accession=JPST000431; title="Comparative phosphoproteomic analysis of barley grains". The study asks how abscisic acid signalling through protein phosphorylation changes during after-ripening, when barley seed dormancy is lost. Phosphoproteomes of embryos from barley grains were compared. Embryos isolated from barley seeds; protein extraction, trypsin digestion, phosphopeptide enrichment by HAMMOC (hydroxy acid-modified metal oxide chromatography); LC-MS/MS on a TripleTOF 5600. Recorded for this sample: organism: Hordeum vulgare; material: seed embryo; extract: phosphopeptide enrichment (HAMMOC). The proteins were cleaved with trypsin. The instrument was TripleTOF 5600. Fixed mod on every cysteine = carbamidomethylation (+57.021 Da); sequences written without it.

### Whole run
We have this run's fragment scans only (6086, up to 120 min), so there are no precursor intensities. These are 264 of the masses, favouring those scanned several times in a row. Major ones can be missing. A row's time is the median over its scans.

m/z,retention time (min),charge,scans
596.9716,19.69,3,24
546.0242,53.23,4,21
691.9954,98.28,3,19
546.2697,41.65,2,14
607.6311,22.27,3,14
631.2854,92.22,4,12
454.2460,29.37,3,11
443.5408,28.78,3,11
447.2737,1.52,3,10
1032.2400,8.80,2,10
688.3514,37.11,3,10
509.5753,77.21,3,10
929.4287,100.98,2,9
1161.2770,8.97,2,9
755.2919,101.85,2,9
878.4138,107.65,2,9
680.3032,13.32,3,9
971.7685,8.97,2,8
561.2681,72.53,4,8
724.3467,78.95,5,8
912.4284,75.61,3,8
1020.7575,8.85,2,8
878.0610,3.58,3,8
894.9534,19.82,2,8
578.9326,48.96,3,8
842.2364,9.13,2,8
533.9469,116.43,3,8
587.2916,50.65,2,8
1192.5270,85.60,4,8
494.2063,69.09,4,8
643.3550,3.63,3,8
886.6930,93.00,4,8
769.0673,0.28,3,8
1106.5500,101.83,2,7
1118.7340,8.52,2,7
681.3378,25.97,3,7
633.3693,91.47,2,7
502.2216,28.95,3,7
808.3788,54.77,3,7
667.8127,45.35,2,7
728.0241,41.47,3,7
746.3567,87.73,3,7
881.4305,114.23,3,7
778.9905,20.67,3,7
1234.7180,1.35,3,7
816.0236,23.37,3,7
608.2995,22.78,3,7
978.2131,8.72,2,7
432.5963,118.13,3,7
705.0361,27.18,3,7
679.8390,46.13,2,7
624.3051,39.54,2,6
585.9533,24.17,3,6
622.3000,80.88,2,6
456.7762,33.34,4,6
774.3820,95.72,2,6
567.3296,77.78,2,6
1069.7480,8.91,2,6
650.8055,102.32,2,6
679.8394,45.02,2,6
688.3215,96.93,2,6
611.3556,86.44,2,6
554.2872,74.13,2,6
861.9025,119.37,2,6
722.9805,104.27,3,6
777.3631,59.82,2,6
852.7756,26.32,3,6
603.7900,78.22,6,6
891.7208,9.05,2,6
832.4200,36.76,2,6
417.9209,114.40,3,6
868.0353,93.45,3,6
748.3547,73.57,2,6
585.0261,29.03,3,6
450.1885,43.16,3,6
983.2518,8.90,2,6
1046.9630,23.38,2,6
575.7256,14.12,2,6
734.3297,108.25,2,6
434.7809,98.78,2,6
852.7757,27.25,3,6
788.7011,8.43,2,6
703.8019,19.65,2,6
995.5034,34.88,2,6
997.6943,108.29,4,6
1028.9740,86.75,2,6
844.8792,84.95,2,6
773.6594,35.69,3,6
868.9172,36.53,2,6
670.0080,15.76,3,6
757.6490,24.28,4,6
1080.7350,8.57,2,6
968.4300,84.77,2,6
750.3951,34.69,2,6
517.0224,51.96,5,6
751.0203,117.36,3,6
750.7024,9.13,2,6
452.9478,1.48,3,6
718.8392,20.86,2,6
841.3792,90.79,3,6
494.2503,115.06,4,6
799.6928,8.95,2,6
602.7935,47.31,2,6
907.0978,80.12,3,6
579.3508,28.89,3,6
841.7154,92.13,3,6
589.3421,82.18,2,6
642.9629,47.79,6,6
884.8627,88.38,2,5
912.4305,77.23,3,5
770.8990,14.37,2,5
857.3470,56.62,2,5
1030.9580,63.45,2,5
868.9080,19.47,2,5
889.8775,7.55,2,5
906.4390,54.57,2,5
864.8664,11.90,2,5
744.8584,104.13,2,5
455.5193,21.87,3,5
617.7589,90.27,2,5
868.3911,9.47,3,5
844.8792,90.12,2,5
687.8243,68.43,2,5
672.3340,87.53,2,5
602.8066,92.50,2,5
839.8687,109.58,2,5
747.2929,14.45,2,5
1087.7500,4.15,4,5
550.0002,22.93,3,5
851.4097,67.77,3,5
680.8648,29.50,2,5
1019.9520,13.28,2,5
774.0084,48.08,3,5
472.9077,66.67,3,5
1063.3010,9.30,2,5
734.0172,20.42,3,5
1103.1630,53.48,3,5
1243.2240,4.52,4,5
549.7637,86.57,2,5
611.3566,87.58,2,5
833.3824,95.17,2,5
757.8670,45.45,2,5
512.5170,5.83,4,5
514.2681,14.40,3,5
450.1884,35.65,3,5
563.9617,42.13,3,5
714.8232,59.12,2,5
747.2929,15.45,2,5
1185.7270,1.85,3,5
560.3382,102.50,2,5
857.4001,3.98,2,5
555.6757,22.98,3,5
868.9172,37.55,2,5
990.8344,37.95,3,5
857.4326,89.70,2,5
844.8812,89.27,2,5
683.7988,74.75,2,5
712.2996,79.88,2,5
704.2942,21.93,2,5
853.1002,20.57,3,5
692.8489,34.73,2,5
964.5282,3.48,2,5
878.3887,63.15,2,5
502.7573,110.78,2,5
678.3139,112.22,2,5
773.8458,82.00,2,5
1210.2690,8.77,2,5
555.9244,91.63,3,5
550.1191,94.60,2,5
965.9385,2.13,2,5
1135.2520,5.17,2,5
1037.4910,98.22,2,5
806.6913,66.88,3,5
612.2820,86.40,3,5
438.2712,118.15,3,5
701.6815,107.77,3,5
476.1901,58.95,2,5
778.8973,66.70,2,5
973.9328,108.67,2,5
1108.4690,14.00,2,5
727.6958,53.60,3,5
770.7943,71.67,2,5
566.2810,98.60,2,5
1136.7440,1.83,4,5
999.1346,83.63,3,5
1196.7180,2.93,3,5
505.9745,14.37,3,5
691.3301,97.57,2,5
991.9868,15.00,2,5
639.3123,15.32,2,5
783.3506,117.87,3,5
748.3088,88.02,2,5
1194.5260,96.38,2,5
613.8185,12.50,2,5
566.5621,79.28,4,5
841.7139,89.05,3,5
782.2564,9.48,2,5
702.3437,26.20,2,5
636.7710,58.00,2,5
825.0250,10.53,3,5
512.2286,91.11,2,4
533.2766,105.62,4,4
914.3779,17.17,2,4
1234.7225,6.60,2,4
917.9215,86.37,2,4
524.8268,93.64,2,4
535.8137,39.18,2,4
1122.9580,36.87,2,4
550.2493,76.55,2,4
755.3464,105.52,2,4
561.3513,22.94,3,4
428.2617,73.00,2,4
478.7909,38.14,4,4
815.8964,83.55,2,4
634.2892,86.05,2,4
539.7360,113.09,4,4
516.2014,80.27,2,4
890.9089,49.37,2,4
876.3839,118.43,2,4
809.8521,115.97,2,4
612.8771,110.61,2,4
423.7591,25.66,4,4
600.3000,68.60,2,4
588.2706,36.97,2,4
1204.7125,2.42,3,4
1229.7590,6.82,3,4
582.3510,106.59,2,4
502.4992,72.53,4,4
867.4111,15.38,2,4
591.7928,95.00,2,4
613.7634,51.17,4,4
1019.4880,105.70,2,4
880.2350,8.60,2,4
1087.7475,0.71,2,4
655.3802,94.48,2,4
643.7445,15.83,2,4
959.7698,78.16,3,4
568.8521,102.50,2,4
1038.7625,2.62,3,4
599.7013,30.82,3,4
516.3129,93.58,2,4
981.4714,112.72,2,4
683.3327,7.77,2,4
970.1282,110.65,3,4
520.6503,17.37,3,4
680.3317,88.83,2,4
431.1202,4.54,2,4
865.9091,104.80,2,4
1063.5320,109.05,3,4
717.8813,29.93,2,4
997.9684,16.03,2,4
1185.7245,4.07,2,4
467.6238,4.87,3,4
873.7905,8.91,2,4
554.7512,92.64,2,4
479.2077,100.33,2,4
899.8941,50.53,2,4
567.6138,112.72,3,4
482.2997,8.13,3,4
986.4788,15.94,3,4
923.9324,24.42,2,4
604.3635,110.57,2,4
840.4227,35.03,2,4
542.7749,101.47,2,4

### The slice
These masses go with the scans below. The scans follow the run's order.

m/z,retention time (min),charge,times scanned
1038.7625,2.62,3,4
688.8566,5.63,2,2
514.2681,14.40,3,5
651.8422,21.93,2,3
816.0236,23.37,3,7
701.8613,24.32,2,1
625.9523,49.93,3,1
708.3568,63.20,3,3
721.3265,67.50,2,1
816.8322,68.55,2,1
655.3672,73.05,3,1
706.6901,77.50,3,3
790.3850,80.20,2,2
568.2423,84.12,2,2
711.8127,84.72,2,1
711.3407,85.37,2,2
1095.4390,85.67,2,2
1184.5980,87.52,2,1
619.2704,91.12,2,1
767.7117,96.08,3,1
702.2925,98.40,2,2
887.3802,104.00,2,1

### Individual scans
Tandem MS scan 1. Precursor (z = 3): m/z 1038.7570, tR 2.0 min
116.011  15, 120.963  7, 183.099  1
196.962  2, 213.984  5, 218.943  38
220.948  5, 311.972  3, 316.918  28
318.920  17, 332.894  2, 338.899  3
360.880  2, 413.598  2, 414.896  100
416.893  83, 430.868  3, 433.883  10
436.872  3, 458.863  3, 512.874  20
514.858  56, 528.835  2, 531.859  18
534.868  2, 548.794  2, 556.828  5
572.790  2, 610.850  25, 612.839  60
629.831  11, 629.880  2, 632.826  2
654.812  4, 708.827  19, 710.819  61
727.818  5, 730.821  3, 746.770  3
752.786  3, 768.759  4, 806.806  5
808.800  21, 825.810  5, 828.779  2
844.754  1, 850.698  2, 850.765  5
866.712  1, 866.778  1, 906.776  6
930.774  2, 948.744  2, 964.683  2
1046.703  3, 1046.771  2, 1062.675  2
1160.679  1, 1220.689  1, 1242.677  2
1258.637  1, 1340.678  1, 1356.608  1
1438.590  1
Best hit: unidentified

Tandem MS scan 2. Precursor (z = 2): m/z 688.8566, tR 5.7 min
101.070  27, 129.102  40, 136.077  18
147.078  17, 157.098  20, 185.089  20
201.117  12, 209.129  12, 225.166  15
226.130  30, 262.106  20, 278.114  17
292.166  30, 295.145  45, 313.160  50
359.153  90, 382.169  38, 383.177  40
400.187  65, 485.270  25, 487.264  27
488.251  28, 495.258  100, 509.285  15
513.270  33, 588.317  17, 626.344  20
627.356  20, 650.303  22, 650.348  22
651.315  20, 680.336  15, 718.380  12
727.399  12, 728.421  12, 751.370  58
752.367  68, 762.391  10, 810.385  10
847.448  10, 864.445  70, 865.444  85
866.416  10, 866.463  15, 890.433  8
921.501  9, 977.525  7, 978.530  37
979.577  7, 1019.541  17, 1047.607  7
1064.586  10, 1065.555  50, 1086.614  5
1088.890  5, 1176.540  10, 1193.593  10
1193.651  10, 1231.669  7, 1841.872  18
Best hit: SPQSIITYKPDQ (prob. 99%)
Fragment matches: 101.070 -> immonium Q | 136.077 -> immonium Y | 147.078 -> y1 | 157.098 -> a2 | 185.089 -> b2 | 262.106 -> y2 | 292.166 -> int(YK) | 295.145 -> b3-H2O | 359.153 -> y3 | 382.169 -> b4-H2O | 400.187 -> b4 | 485.270 -> a5 | 495.258 -> b5-H2O | 513.270 -> b5 | 626.344 -> b6 | 650.303 -> y5 | 680.336 -> parent-NH3^2 | 727.399 -> b7 | 751.370 -> y6 | 864.445 -> y7 | 977.525 -> y8

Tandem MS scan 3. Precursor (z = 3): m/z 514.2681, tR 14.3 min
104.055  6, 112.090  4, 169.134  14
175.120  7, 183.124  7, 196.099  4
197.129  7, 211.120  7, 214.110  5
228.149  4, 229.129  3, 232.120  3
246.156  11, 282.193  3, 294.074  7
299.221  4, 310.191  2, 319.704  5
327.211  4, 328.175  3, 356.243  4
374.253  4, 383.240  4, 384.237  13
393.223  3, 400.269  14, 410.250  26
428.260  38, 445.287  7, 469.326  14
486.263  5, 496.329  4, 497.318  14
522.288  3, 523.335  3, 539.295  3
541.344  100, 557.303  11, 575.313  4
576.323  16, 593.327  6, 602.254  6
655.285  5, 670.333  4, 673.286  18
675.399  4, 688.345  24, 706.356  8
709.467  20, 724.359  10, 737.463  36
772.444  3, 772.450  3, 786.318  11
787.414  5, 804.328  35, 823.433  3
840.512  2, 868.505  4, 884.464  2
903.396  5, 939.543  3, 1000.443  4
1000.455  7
Best hit: no confident match

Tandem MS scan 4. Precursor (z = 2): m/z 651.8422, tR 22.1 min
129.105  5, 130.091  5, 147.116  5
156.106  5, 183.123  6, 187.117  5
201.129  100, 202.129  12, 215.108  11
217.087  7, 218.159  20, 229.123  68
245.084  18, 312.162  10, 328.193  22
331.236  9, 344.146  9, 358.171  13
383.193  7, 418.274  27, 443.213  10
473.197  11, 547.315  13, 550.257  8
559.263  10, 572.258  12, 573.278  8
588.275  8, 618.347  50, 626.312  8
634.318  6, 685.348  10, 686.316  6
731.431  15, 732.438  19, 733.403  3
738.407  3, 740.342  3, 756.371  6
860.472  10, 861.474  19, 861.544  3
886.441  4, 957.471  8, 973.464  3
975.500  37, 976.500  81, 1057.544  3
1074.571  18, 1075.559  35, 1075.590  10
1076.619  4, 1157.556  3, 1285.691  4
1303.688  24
Best hit: DLVDEIAESLAK (prob. 99%)
Fragment matches: 328.193 -> b3 | 331.236 -> y3 | 344.146 -> int(VDE) | 418.274 -> y4 | 443.213 -> b4 | 547.315 -> y5 | 572.258 -> b5 | 618.347 -> y6 | 685.348 -> b6 | 731.431 -> y7 | 756.371 -> b7 | 860.472 -> y8 | 957.471 -> y9-H2O | 975.500 -> y9 | 1057.544 -> y10-NH3 | 1074.571 -> y10

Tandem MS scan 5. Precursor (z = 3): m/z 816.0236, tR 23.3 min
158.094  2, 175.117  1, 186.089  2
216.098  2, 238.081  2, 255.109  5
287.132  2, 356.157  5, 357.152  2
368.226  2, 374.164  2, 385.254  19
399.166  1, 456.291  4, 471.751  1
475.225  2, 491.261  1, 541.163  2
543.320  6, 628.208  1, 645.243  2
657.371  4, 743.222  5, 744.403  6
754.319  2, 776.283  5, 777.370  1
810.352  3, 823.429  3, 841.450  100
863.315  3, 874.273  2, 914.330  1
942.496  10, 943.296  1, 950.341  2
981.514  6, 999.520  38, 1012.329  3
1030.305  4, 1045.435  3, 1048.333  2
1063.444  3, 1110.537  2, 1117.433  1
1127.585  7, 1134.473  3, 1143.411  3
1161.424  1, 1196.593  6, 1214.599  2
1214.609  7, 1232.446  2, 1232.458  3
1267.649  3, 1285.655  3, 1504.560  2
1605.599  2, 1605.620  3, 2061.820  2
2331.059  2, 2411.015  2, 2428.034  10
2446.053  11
Best hit: NASTS(ph)SDMSSLASQGTPSNSAPLR (prob. 50%); else NAS(ph)TSSDMSSLASQGTPSNSAPLR (prob. 35%); else NASTSS(ph)DMSSLASQGTPSNSAPLR (prob. 10%)
Positional isomers that this scan does not fully resolve.
Fragment matches (best match): 158.094 -> a2 | 175.117 -> y1 | 186.089 -> b2 | 216.098 -> int(SQ) | 255.109 -> b3-H2O | 356.157 -> b4-H2O | 368.226 -> y3-NH3 | 374.164 -> b4 | 385.254 -> y3 | 456.291 -> y4 | 471.751 -> y9^2 | 491.261 -> y10-H2O^2 | 541.163 -> b5 | 543.320 -> y5 | 628.208 -> b6 | 645.243 -> b7-H3PO4 | 657.371 -> y6 | 743.222 -> b7 | 744.403 -> y7 | 776.283 -> b8-H3PO4 | 810.352 -> parent-NH3^3 | 823.429 -> y8-H2O | 841.450 -> y8 | 863.315 -> b9-H3PO4 | 874.273 -> b8 | 942.496 -> y9 | 943.296 -> b9-H2O | 950.341 -> b10-H3PO4 | 981.514 -> y10-H2O | 999.520 -> y10 | 1030.305 -> b10-H2O | 1048.333 -> b10 | 1063.444 -> b11-H3PO4 | 1110.537 -> y11-NH3 | 1127.585 -> y11 | 1134.473 -> b12-H3PO4 | 1143.411 -> b11-H2O | 1161.424 -> b11 | 1196.593 -> y12-H2O | 1214.609 -> y12 | 1232.446 -> b12 | 1267.649 -> y13-H2O | 1285.655 -> y13 | 1504.560 -> b15 | 1605.620 -> b16 | 2061.820 -> b21 | 2446.053 -> parent

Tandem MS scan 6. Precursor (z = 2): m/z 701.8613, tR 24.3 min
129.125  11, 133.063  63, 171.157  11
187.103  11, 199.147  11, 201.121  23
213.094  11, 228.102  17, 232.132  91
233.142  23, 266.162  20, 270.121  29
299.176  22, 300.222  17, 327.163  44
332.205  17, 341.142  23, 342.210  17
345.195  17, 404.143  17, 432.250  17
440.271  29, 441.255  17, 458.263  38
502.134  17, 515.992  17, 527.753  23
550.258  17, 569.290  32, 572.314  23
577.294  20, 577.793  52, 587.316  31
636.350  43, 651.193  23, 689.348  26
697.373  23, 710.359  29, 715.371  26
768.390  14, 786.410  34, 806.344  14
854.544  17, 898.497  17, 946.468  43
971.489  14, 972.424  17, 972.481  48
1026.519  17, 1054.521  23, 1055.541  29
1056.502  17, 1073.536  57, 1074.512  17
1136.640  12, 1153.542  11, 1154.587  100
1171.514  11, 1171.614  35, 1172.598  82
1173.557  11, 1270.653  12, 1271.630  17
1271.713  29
Best hit: TGSVLQQAGETVVN (prob. 70%); else anything else (prob. 30%)
Fragment matches: 133.063 -> y1 | 228.102 -> b3-H2O | 232.132 -> y2 | 327.163 -> b4-H2O | 432.250 -> y4 | 458.263 -> b5 | 569.290 -> b6-NH3 | 689.348 -> y7 | 768.390 -> b8-NH3 | 971.489 -> b10 | 1054.521 -> b11-H2O | 1154.587 -> b12-NH3 | 1171.614 -> b12 | 1270.653 -> b13

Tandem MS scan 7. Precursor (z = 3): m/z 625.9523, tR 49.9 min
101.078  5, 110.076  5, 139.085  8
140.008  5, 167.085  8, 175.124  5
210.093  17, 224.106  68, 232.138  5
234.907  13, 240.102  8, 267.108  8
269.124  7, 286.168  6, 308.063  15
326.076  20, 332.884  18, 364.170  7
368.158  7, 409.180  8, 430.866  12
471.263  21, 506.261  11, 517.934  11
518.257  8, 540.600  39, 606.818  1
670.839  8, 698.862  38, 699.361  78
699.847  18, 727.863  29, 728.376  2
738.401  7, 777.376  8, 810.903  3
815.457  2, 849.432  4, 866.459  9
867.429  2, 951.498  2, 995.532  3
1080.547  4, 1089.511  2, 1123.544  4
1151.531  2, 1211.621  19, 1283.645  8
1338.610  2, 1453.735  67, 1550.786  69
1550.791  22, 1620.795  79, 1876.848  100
Best hit: ASS(ph)PGGGAAEQQQRPAAGR (prob. 70%); else AS(ph)SPGGGAAEQQQRPAAGR (prob. 20%)
Positional isomers that this scan does not fully resolve.
Fragment matches (best match): 232.138 -> y2 | 269.124 -> int(PGGG) | 308.063 -> b3-H2O | 326.076 -> b3 | 471.263 -> y5 | 698.862 -> y14^2 | 738.401 -> y7-NH3 | 866.459 -> y8-NH3 | 1123.544 -> y10-NH3 | 1211.621 -> y11 | 1453.735 -> y15 | 1550.786 -> y16

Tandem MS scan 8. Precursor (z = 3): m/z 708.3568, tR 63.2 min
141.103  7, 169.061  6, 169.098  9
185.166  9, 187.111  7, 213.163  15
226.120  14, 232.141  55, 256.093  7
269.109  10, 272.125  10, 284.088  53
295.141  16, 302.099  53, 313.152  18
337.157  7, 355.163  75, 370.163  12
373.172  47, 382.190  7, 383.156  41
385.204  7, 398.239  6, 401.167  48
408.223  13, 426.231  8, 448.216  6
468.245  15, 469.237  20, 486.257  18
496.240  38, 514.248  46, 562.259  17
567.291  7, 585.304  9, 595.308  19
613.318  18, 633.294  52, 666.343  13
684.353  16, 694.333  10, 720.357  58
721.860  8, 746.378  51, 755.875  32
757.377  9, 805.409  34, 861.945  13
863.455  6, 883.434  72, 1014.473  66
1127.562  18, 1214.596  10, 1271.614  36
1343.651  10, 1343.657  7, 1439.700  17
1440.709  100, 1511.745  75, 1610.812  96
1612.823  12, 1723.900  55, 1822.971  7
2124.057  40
Best hit: EGDVIVAPAGSIMHLANTDGR (prob. 99%)
Fragment matches: 141.103 -> int(AP-CO) | 169.061 -> b2-H2O | 169.098 -> int(AP) | 226.120 -> int(PAG) | 232.141 -> y2 | 272.125 -> int(GDV) | 284.088 -> b3-H2O | 302.099 -> b3 | 313.152 -> int(PAGS) | 373.172 -> a4 | 382.190 -> int(IMH) | 383.156 -> b4-H2O | 401.167 -> b4 | 426.231 -> int(PAGSI) | 448.216 -> y4 | 486.257 -> a5 | 496.240 -> b5-H2O | 514.248 -> b5 | 562.259 -> y5 | 595.308 -> b6-H2O | 613.318 -> b6 | 633.294 -> y6 | 666.343 -> b7-H2O | 684.353 -> b7 | 720.357 -> y14^2 | 746.378 -> y7 | 755.875 -> y15^2 | 805.409 -> y16^2 | 861.945 -> y17^2 | 883.434 -> y8 | 1014.473 -> y9 | 1127.562 -> y10 | 1214.596 -> y11 | 1271.614 -> y12 | 1439.700 -> y14

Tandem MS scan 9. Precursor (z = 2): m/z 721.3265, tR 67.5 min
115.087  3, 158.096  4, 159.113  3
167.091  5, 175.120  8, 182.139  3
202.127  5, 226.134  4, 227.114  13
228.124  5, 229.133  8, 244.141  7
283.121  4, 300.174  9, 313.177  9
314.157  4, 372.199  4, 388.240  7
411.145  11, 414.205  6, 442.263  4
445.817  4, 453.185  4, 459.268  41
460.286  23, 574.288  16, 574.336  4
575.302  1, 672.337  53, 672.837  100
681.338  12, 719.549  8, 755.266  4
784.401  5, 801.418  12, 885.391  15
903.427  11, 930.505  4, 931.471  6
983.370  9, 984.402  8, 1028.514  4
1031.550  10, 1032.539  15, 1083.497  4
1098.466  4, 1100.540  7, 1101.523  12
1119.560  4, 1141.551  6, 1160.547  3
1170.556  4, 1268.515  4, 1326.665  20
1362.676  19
Best hit: SRS(ph)TENIDAAAAR (prob. 70%); else SRST(ph)ENIDAAAAR (prob. 25%)
Positional isomers that this scan does not fully resolve.
Fragment matches (best match): 175.120 -> y1 | 226.134 -> b2-H2O | 227.114 -> b2-NH3 | 229.133 -> y2-NH3 | 244.141 -> b2 | 411.145 -> b3 | 414.205 -> b4-H3PO4 | 459.268 -> y5 | 574.288 -> y6 | 672.337 -> parent-H3PO4^2 | 755.266 -> b6 | 784.401 -> y8-NH3 | 801.418 -> y8 | 885.391 -> b8-H3PO4 | 983.370 -> b8 | 1100.540 -> y11-H3PO4

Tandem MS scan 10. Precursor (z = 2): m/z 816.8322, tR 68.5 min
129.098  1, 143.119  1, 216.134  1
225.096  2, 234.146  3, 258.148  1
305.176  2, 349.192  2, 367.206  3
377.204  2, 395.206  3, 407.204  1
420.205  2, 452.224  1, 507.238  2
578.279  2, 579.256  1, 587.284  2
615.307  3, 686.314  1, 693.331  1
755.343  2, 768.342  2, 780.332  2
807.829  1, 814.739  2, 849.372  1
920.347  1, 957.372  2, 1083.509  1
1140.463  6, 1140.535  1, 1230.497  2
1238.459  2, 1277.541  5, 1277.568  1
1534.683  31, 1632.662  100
Best hit: GLSHGYAS(ph)SDASDASK (prob. 95%)
Fragment matches: 143.119 -> a2 | 216.134 -> y2-H2O | 234.146 -> y2 | 258.148 -> b3 | 305.176 -> y3 | 367.206 -> a4 | 395.206 -> b4 | 420.205 -> y4 | 452.224 -> b5 | 507.238 -> y5 | 578.279 -> y6 | 686.314 -> b7 | 755.343 -> b8-H3PO4 | 780.332 -> y8 | 807.829 -> parent-H2O^2 | 849.372 -> y9-H3PO4 | 1140.463 -> y12-H3PO4 | 1230.497 -> b13-H3PO4 | 1238.459 -> y12 | 1277.541 -> y13-H3PO4

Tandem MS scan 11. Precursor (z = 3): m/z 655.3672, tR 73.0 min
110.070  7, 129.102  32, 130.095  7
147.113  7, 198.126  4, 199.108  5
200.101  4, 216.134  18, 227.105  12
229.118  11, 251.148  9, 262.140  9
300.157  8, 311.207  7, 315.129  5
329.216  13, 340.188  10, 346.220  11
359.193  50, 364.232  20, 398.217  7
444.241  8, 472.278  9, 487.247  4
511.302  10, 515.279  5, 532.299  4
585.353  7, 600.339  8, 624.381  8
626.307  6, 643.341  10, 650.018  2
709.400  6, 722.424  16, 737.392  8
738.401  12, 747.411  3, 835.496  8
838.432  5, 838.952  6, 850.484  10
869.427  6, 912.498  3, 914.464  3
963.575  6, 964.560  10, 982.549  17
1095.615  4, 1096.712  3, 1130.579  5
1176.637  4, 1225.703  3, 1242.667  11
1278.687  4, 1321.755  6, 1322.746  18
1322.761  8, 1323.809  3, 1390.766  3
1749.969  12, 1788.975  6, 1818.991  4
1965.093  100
Best hit: SKLDAQPELFIHIIPDK (prob. 99%)
Fragment matches: 110.070 -> immonium H | 129.102 -> y1-H2O | 147.113 -> y1 | 198.126 -> b2-H2O | 199.108 -> b2-NH3 | 216.134 -> b2 | 262.140 -> y2 | 300.157 -> int(LDA) | 311.207 -> b3-H2O | 315.129 -> int(DAQ) | 329.216 -> b3 | 340.188 -> int(PEL) | 359.193 -> y3 | 364.232 -> int(IHI) | 398.217 -> int(FIH) | 444.241 -> b4 | 472.278 -> y4 | 511.302 -> int(LFIH) | 515.279 -> b5 | 585.353 -> y5 | 600.339 -> int(PELFI) | 626.307 -> b6-NH3 | 643.341 -> b6 | 722.424 -> y6 | 737.392 -> int(PELFIH) | 738.401 -> b13-NH3^2 | 835.496 -> y7 | 869.427 -> b8 | 964.560 -> y8-H2O | 982.549 -> parent^2 | 1242.667 -> b11 | 1321.755 -> y11 | 1322.761 -> y11+i

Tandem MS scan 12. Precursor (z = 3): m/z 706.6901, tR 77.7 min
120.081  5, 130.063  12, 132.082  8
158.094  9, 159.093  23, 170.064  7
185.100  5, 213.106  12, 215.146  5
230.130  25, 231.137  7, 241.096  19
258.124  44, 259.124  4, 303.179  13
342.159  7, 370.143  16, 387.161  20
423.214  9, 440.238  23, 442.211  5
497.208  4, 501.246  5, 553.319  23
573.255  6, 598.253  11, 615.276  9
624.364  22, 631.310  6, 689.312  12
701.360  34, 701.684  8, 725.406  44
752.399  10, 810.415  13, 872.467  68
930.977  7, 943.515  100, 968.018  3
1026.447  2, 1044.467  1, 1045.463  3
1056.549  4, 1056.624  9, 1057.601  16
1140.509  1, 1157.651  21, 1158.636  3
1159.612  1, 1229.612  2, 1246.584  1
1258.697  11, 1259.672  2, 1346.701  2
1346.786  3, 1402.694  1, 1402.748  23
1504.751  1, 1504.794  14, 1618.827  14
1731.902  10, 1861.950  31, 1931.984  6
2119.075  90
Best hit: WAELDTGSTTIAFTALHQR (prob. 99%)
Fragment matches: 120.081 -> immonium F | 158.094 -> y1-NH3 | 159.093 -> immonium W | 230.130 -> a2 | 258.124 -> b2 | 303.179 -> y2 | 387.161 -> b3 | 423.214 -> y3-NH3 | 440.238 -> y3 | 553.319 -> y4 | 615.276 -> b5 | 624.364 -> y5 | 725.406 -> y6 | 752.399 -> y14^2 | 872.467 -> y7 | 930.977 -> y17^2 | 943.515 -> y8 | 1044.467 -> b10-H2O | 1157.651 -> y10 | 1246.584 -> b12 | 1258.697 -> y11 | 1402.748 -> y13 | 1618.827 -> y15 | 1731.902 -> y16 | 1931.984 -> y18

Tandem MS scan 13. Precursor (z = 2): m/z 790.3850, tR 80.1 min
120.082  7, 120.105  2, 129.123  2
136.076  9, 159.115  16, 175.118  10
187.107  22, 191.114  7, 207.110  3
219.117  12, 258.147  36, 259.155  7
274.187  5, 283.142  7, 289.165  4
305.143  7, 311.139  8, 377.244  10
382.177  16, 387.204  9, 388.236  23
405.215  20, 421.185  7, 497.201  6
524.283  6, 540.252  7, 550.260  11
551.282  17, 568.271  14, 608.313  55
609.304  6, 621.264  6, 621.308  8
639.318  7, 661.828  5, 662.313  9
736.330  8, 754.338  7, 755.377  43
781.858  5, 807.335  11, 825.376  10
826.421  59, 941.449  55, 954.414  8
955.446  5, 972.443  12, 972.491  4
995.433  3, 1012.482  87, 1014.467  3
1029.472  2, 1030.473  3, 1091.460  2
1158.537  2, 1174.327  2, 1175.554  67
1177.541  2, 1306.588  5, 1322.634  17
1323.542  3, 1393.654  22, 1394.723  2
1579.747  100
Best hit: SVAFYADAFGYNVR (prob. 90%)
Fragment matches: 120.082 -> immonium F | 136.076 -> immonium Y | 159.115 -> a2 | 175.118 -> y1 | 187.107 -> b2 | 258.147 -> b3 | 274.187 -> y2 | 283.142 -> int(FY-CO) | 311.139 -> int(FY) | 382.177 -> int(AFY) | 387.204 -> b4-H2O | 388.236 -> y3 | 405.215 -> b4 | 497.201 -> int(FYAD) | 550.260 -> b5-H2O | 568.271 -> b5 | 608.313 -> y5 | 621.308 -> b6-H2O | 639.318 -> b6 | 736.330 -> b7-H2O | 754.338 -> b7 | 755.377 -> y6 | 781.858 -> parent-NH3^2 | 825.376 -> b8 | 826.421 -> y7 | 941.449 -> y8 | 972.443 -> b9 | 1012.482 -> y9 | 1029.472 -> b10 | 1158.537 -> y10-NH3 | 1175.554 -> y10 | 1306.588 -> b12 | 1322.634 -> y11 | 1393.654 -> y12 | 1579.747 -> parent

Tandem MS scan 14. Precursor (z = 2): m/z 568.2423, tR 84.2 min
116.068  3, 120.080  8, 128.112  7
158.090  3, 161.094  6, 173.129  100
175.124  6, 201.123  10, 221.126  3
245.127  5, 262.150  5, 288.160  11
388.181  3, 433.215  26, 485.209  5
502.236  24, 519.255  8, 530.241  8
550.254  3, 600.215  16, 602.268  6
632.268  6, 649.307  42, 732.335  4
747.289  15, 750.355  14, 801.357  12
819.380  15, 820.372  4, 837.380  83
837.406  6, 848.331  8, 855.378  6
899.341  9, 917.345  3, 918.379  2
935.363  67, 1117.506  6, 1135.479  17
Best hit: SISTFS(ph)GNSR (prob. 99%)
Fragment matches: 120.080 -> immonium F | 158.090 -> y1-NH3 | 173.129 -> a2 | 201.123 -> b2 | 245.127 -> y2-NH3 | 262.150 -> y2 | 288.160 -> b3 | 433.215 -> y4 | 502.236 -> y5-H3PO4 | 519.255 -> parent-H3PO4^2 | 600.215 -> y5 | 649.307 -> y6-H3PO4 | 747.289 -> y6 | 750.355 -> y7-H3PO4 | 837.380 -> y8-H3PO4 | 848.331 -> y7 | 917.345 -> y8-H2O | 935.363 -> y8 | 1135.479 -> parent

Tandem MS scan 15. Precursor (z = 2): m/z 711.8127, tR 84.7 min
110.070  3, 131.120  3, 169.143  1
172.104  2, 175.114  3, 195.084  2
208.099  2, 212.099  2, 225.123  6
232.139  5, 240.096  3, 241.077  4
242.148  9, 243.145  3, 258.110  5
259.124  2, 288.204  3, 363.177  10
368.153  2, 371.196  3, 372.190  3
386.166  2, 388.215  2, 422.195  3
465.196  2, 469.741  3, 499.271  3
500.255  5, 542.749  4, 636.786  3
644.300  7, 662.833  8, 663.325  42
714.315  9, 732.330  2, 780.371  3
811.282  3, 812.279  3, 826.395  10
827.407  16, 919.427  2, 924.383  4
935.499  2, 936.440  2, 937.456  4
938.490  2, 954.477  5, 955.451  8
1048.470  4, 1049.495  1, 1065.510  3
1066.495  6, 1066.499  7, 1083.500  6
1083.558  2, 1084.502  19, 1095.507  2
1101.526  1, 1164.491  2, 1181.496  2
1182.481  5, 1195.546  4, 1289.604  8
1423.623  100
Best hit: LQEQLS(ph)GSHMGR (prob. 95%)
Fragment matches: 110.070 -> immonium H | 225.123 -> b2-NH3 | 232.139 -> y2 | 242.148 -> b2 | 363.177 -> y3 | 371.196 -> b3 | 644.300 -> y6 | 662.833 -> parent-H3PO4^2 | 811.282 -> y7 | 826.395 -> y8-H3PO4 | 924.383 -> y8 | 1083.500 -> y10-H3PO4 | 1181.496 -> y10

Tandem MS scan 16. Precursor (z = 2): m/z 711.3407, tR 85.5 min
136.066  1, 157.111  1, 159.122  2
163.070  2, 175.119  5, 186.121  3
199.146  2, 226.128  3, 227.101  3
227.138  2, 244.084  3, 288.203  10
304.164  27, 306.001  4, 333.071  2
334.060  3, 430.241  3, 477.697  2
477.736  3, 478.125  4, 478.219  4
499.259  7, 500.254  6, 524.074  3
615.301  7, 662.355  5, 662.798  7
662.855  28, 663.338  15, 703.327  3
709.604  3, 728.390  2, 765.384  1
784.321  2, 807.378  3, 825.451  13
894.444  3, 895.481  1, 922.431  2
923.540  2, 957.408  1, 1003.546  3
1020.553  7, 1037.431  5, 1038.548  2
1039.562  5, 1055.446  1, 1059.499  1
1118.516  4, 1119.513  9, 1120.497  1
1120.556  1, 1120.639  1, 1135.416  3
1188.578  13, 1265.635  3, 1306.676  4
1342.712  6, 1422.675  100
Best hit: SVSRS(ph)PLPVDER (prob. 98%)
Fragment matches: 175.119 -> y1 | 304.164 -> y2 | 430.241 -> b4 | 499.259 -> b5-H3PO4 | 500.254 -> y4-H2O | 615.301 -> y5 | 662.355 -> parent-H3PO4^2 | 728.390 -> y6 | 807.378 -> b7 | 825.451 -> y7 | 1020.553 -> b10-H3PO4 | 1118.516 -> b10

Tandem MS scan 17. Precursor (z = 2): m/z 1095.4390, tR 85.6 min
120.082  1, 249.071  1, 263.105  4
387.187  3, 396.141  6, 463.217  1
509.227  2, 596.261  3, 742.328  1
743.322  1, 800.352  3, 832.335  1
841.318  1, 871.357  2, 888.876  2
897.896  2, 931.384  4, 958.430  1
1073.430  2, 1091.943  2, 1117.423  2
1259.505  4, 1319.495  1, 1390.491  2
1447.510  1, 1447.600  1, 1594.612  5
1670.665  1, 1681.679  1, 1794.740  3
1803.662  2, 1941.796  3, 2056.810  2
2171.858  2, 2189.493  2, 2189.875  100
Best hit: KEEPEEESDGEMGFSLFDD (prob. 99%)
Fragment matches: 120.082 -> immonium F | 249.071 -> y2 | 387.187 -> b3 | 396.141 -> y3 | 463.217 -> int(SLFD) | 509.227 -> y4 | 596.261 -> y5 | 742.328 -> b6 | 743.322 -> y6 | 800.352 -> y7 | 832.335 -> b15-H2O^2 | 841.318 -> b15^2 | 871.357 -> b7 | 888.876 -> b16-H2O^2 | 931.384 -> y8 | 1073.430 -> b9 | 1259.505 -> b11 | 1319.495 -> y12 | 1594.612 -> b14 | 1681.679 -> b15 | 1794.740 -> b16 | 1803.662 -> y16 | 1941.796 -> b17 | 2056.810 -> b18 | 2189.875 -> parent

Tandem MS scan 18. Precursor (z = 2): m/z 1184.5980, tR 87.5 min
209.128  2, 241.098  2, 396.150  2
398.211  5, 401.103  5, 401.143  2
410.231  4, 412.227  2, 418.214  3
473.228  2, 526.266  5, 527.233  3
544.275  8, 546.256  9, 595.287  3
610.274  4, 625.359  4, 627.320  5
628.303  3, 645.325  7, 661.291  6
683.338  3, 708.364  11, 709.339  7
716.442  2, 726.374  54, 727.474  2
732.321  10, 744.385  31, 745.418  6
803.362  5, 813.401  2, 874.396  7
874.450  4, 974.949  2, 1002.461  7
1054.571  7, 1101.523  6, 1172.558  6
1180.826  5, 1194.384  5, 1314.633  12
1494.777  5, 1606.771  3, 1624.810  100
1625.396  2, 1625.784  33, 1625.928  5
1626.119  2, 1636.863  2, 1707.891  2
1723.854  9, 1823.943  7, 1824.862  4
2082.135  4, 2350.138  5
Best hit: unassigned

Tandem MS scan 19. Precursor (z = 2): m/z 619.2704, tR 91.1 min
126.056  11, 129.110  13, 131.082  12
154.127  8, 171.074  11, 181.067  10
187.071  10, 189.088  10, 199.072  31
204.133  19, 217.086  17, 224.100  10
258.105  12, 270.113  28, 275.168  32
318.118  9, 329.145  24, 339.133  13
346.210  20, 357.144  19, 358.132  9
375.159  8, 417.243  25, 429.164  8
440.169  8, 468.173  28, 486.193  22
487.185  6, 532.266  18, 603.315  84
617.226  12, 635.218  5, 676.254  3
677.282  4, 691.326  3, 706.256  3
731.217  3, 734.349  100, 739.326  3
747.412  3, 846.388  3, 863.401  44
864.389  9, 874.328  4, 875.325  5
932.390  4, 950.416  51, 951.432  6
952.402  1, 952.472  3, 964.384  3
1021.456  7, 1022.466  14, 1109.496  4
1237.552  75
Best hit: ESASEMADAAAGK (prob. 99%)
Fragment matches: 187.071 -> int(AD) | 189.088 -> a2 | 199.072 -> b2-H2O | 204.133 -> y2 | 217.086 -> b2 | 258.105 -> int(ADA) | 270.113 -> b3-H2O | 275.168 -> y3 | 329.145 -> int(ADAA) | 346.210 -> y4 | 357.144 -> b4-H2O | 417.243 -> y5 | 486.193 -> b5-H2O | 532.266 -> y6 | 603.315 -> y7 | 617.226 -> b6-H2O | 635.218 -> b6 | 706.256 -> b7 | 734.349 -> y8 | 863.401 -> y9 | 874.328 -> b9-H2O | 950.416 -> y10 | 1021.456 -> y11

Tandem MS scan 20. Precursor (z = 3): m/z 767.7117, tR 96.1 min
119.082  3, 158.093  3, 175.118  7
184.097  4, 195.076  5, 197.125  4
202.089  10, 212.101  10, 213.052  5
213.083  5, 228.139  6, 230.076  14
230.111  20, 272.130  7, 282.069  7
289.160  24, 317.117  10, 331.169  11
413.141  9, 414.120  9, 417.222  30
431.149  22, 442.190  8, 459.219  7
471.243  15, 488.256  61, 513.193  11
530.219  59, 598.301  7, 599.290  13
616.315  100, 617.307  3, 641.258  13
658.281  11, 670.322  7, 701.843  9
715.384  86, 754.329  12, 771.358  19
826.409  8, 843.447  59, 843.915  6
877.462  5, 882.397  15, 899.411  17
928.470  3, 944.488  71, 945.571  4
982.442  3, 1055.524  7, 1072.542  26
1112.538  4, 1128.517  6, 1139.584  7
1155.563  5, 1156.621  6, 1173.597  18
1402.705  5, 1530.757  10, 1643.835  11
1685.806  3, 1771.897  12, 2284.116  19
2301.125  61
Best hit: NDSNVQLQTQTQTQVQAQNR (prob. 99%)
Fragment matches: 158.093 -> y1-NH3 | 175.118 -> y1 | 212.101 -> int(QT-H2O) | 213.052 -> b2-NH3 | 230.076 -> b2 | 230.111 -> int(QT) | 272.130 -> y2-NH3 | 289.160 -> y2 | 413.141 -> b4-H2O | 414.120 -> b4-NH3 | 417.222 -> y3 | 431.149 -> b4 | 459.219 -> int(QTQT) | 488.256 -> y4 | 513.193 -> b5-NH3 | 530.219 -> b5 | 599.290 -> y5-NH3 | 616.315 -> y5 | 641.258 -> b6-NH3 | 658.281 -> b6 | 701.843 -> y12^2 | 715.384 -> y6 | 754.329 -> b7-NH3 | 771.358 -> b7 | 826.409 -> y7-NH3 | 843.447 -> y7 | 877.462 -> y15-H2O^2 | 882.397 -> b8-NH3 | 899.411 -> b8 | 944.488 -> y8 | 982.442 -> b9-H2O | 1055.524 -> y9-NH3 | 1072.542 -> y9 | 1128.517 -> b10 | 1173.597 -> y10 | 1402.705 -> y12 | 1530.757 -> y13 | 1643.835 -> y14 | 1685.806 -> b15 | 1771.897 -> y15

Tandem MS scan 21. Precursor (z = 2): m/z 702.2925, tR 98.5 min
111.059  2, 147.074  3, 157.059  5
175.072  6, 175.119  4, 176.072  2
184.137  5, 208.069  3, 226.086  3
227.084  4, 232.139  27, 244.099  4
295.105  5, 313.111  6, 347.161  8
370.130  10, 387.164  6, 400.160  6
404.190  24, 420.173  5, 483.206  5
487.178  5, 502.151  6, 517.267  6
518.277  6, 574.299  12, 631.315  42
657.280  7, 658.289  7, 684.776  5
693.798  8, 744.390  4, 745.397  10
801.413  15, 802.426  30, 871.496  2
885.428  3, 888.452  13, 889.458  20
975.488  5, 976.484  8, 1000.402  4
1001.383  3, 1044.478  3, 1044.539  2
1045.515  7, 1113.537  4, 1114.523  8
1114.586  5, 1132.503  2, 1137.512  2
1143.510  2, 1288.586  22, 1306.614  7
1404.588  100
Best hit: SSSS(ph)SSGLGGIGDGR (prob. 45%); else SSS(ph)SSSGLGGIGDGR (prob. 35%); else SS(ph)SSSSGLGGIGDGR (prob. 10%); else S(ph)SSSSSGLGGIGDGR (prob. 5%)
Positional isomers that this scan does not fully resolve.
Fragment matches (best match): 147.074 -> a2 | 157.059 -> b2-H2O | 175.072 -> b2 | 175.119 -> y1 | 232.139 -> y2 | 347.161 -> y3 | 387.164 -> y4-NH3 | 404.190 -> y4 | 517.267 -> y5 | 574.299 -> y6 | 631.315 -> y7 | 744.390 -> y8 | 801.413 -> y9 | 888.452 -> y10 | 975.488 -> y11 | 1000.402 -> b11

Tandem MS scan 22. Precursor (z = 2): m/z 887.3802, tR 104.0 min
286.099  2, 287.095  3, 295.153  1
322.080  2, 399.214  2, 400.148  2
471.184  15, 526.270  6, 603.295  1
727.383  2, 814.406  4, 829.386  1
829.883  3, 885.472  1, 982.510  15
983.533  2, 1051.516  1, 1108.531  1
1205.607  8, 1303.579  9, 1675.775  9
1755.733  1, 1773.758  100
Best hit: (ac)-ADGNAPGS(ph)PASSLQSHR (prob. 99%)
Fragment matches: 286.099 -> b3 | 295.153 -> y2-NH3 | 322.080 -> int(PGS(ph)) | 399.214 -> y3 | 400.148 -> b4 | 471.184 -> b5 | 526.270 -> y10-H3PO4^2 | 603.295 -> y12-H3PO4^2 | 727.383 -> y6 | 814.406 -> y7 | 982.510 -> y9 | 1051.516 -> y10-H3PO4 | 1108.531 -> y11-H3PO4 | 1205.607 -> y12-H3PO4 | 1303.579 -> y12 | 1773.758 -> parent

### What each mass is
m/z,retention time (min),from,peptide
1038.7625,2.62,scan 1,not assigned
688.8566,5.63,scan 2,SPQSIITYKPDQ
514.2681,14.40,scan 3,not assigned
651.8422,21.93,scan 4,DLVDEIAESLAK
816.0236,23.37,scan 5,NASTS(ph)SDMSSLASQGTPSNSAPLR (site uncertain)
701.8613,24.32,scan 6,TGSVLQQAGETVVN (uncertain)
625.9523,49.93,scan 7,ASS(ph)PGGGAAEQQQRPAAGR (site uncertain)
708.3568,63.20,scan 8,EGDVIVAPAGSIMHLANTDGR
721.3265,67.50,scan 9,SRS(ph)TENIDAAAAR (site uncertain)
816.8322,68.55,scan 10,GLSHGYAS(ph)SDASDASK
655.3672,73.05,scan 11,SKLDAQPELFIHIIPDK
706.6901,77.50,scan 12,WAELDTGSTTIAFTALHQR
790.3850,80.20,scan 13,SVAFYADAFGYNVR
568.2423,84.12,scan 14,SISTFS(ph)GNSR
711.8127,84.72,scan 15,LQEQLS(ph)GSHMGR
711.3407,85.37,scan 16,SVSRS(ph)PLPVDER
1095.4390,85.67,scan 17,KEEPEEESDGEMGFSLFDD
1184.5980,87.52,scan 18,not assigned
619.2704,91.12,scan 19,ESASEMADAAAGK
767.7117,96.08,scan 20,NDSNVQLQTQTQTQVQAQNR
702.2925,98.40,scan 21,SSSS(ph)SSGLGGIGDGR (site uncertain)
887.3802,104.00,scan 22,(ac)-ADGNAPGS(ph)PASSLQSHR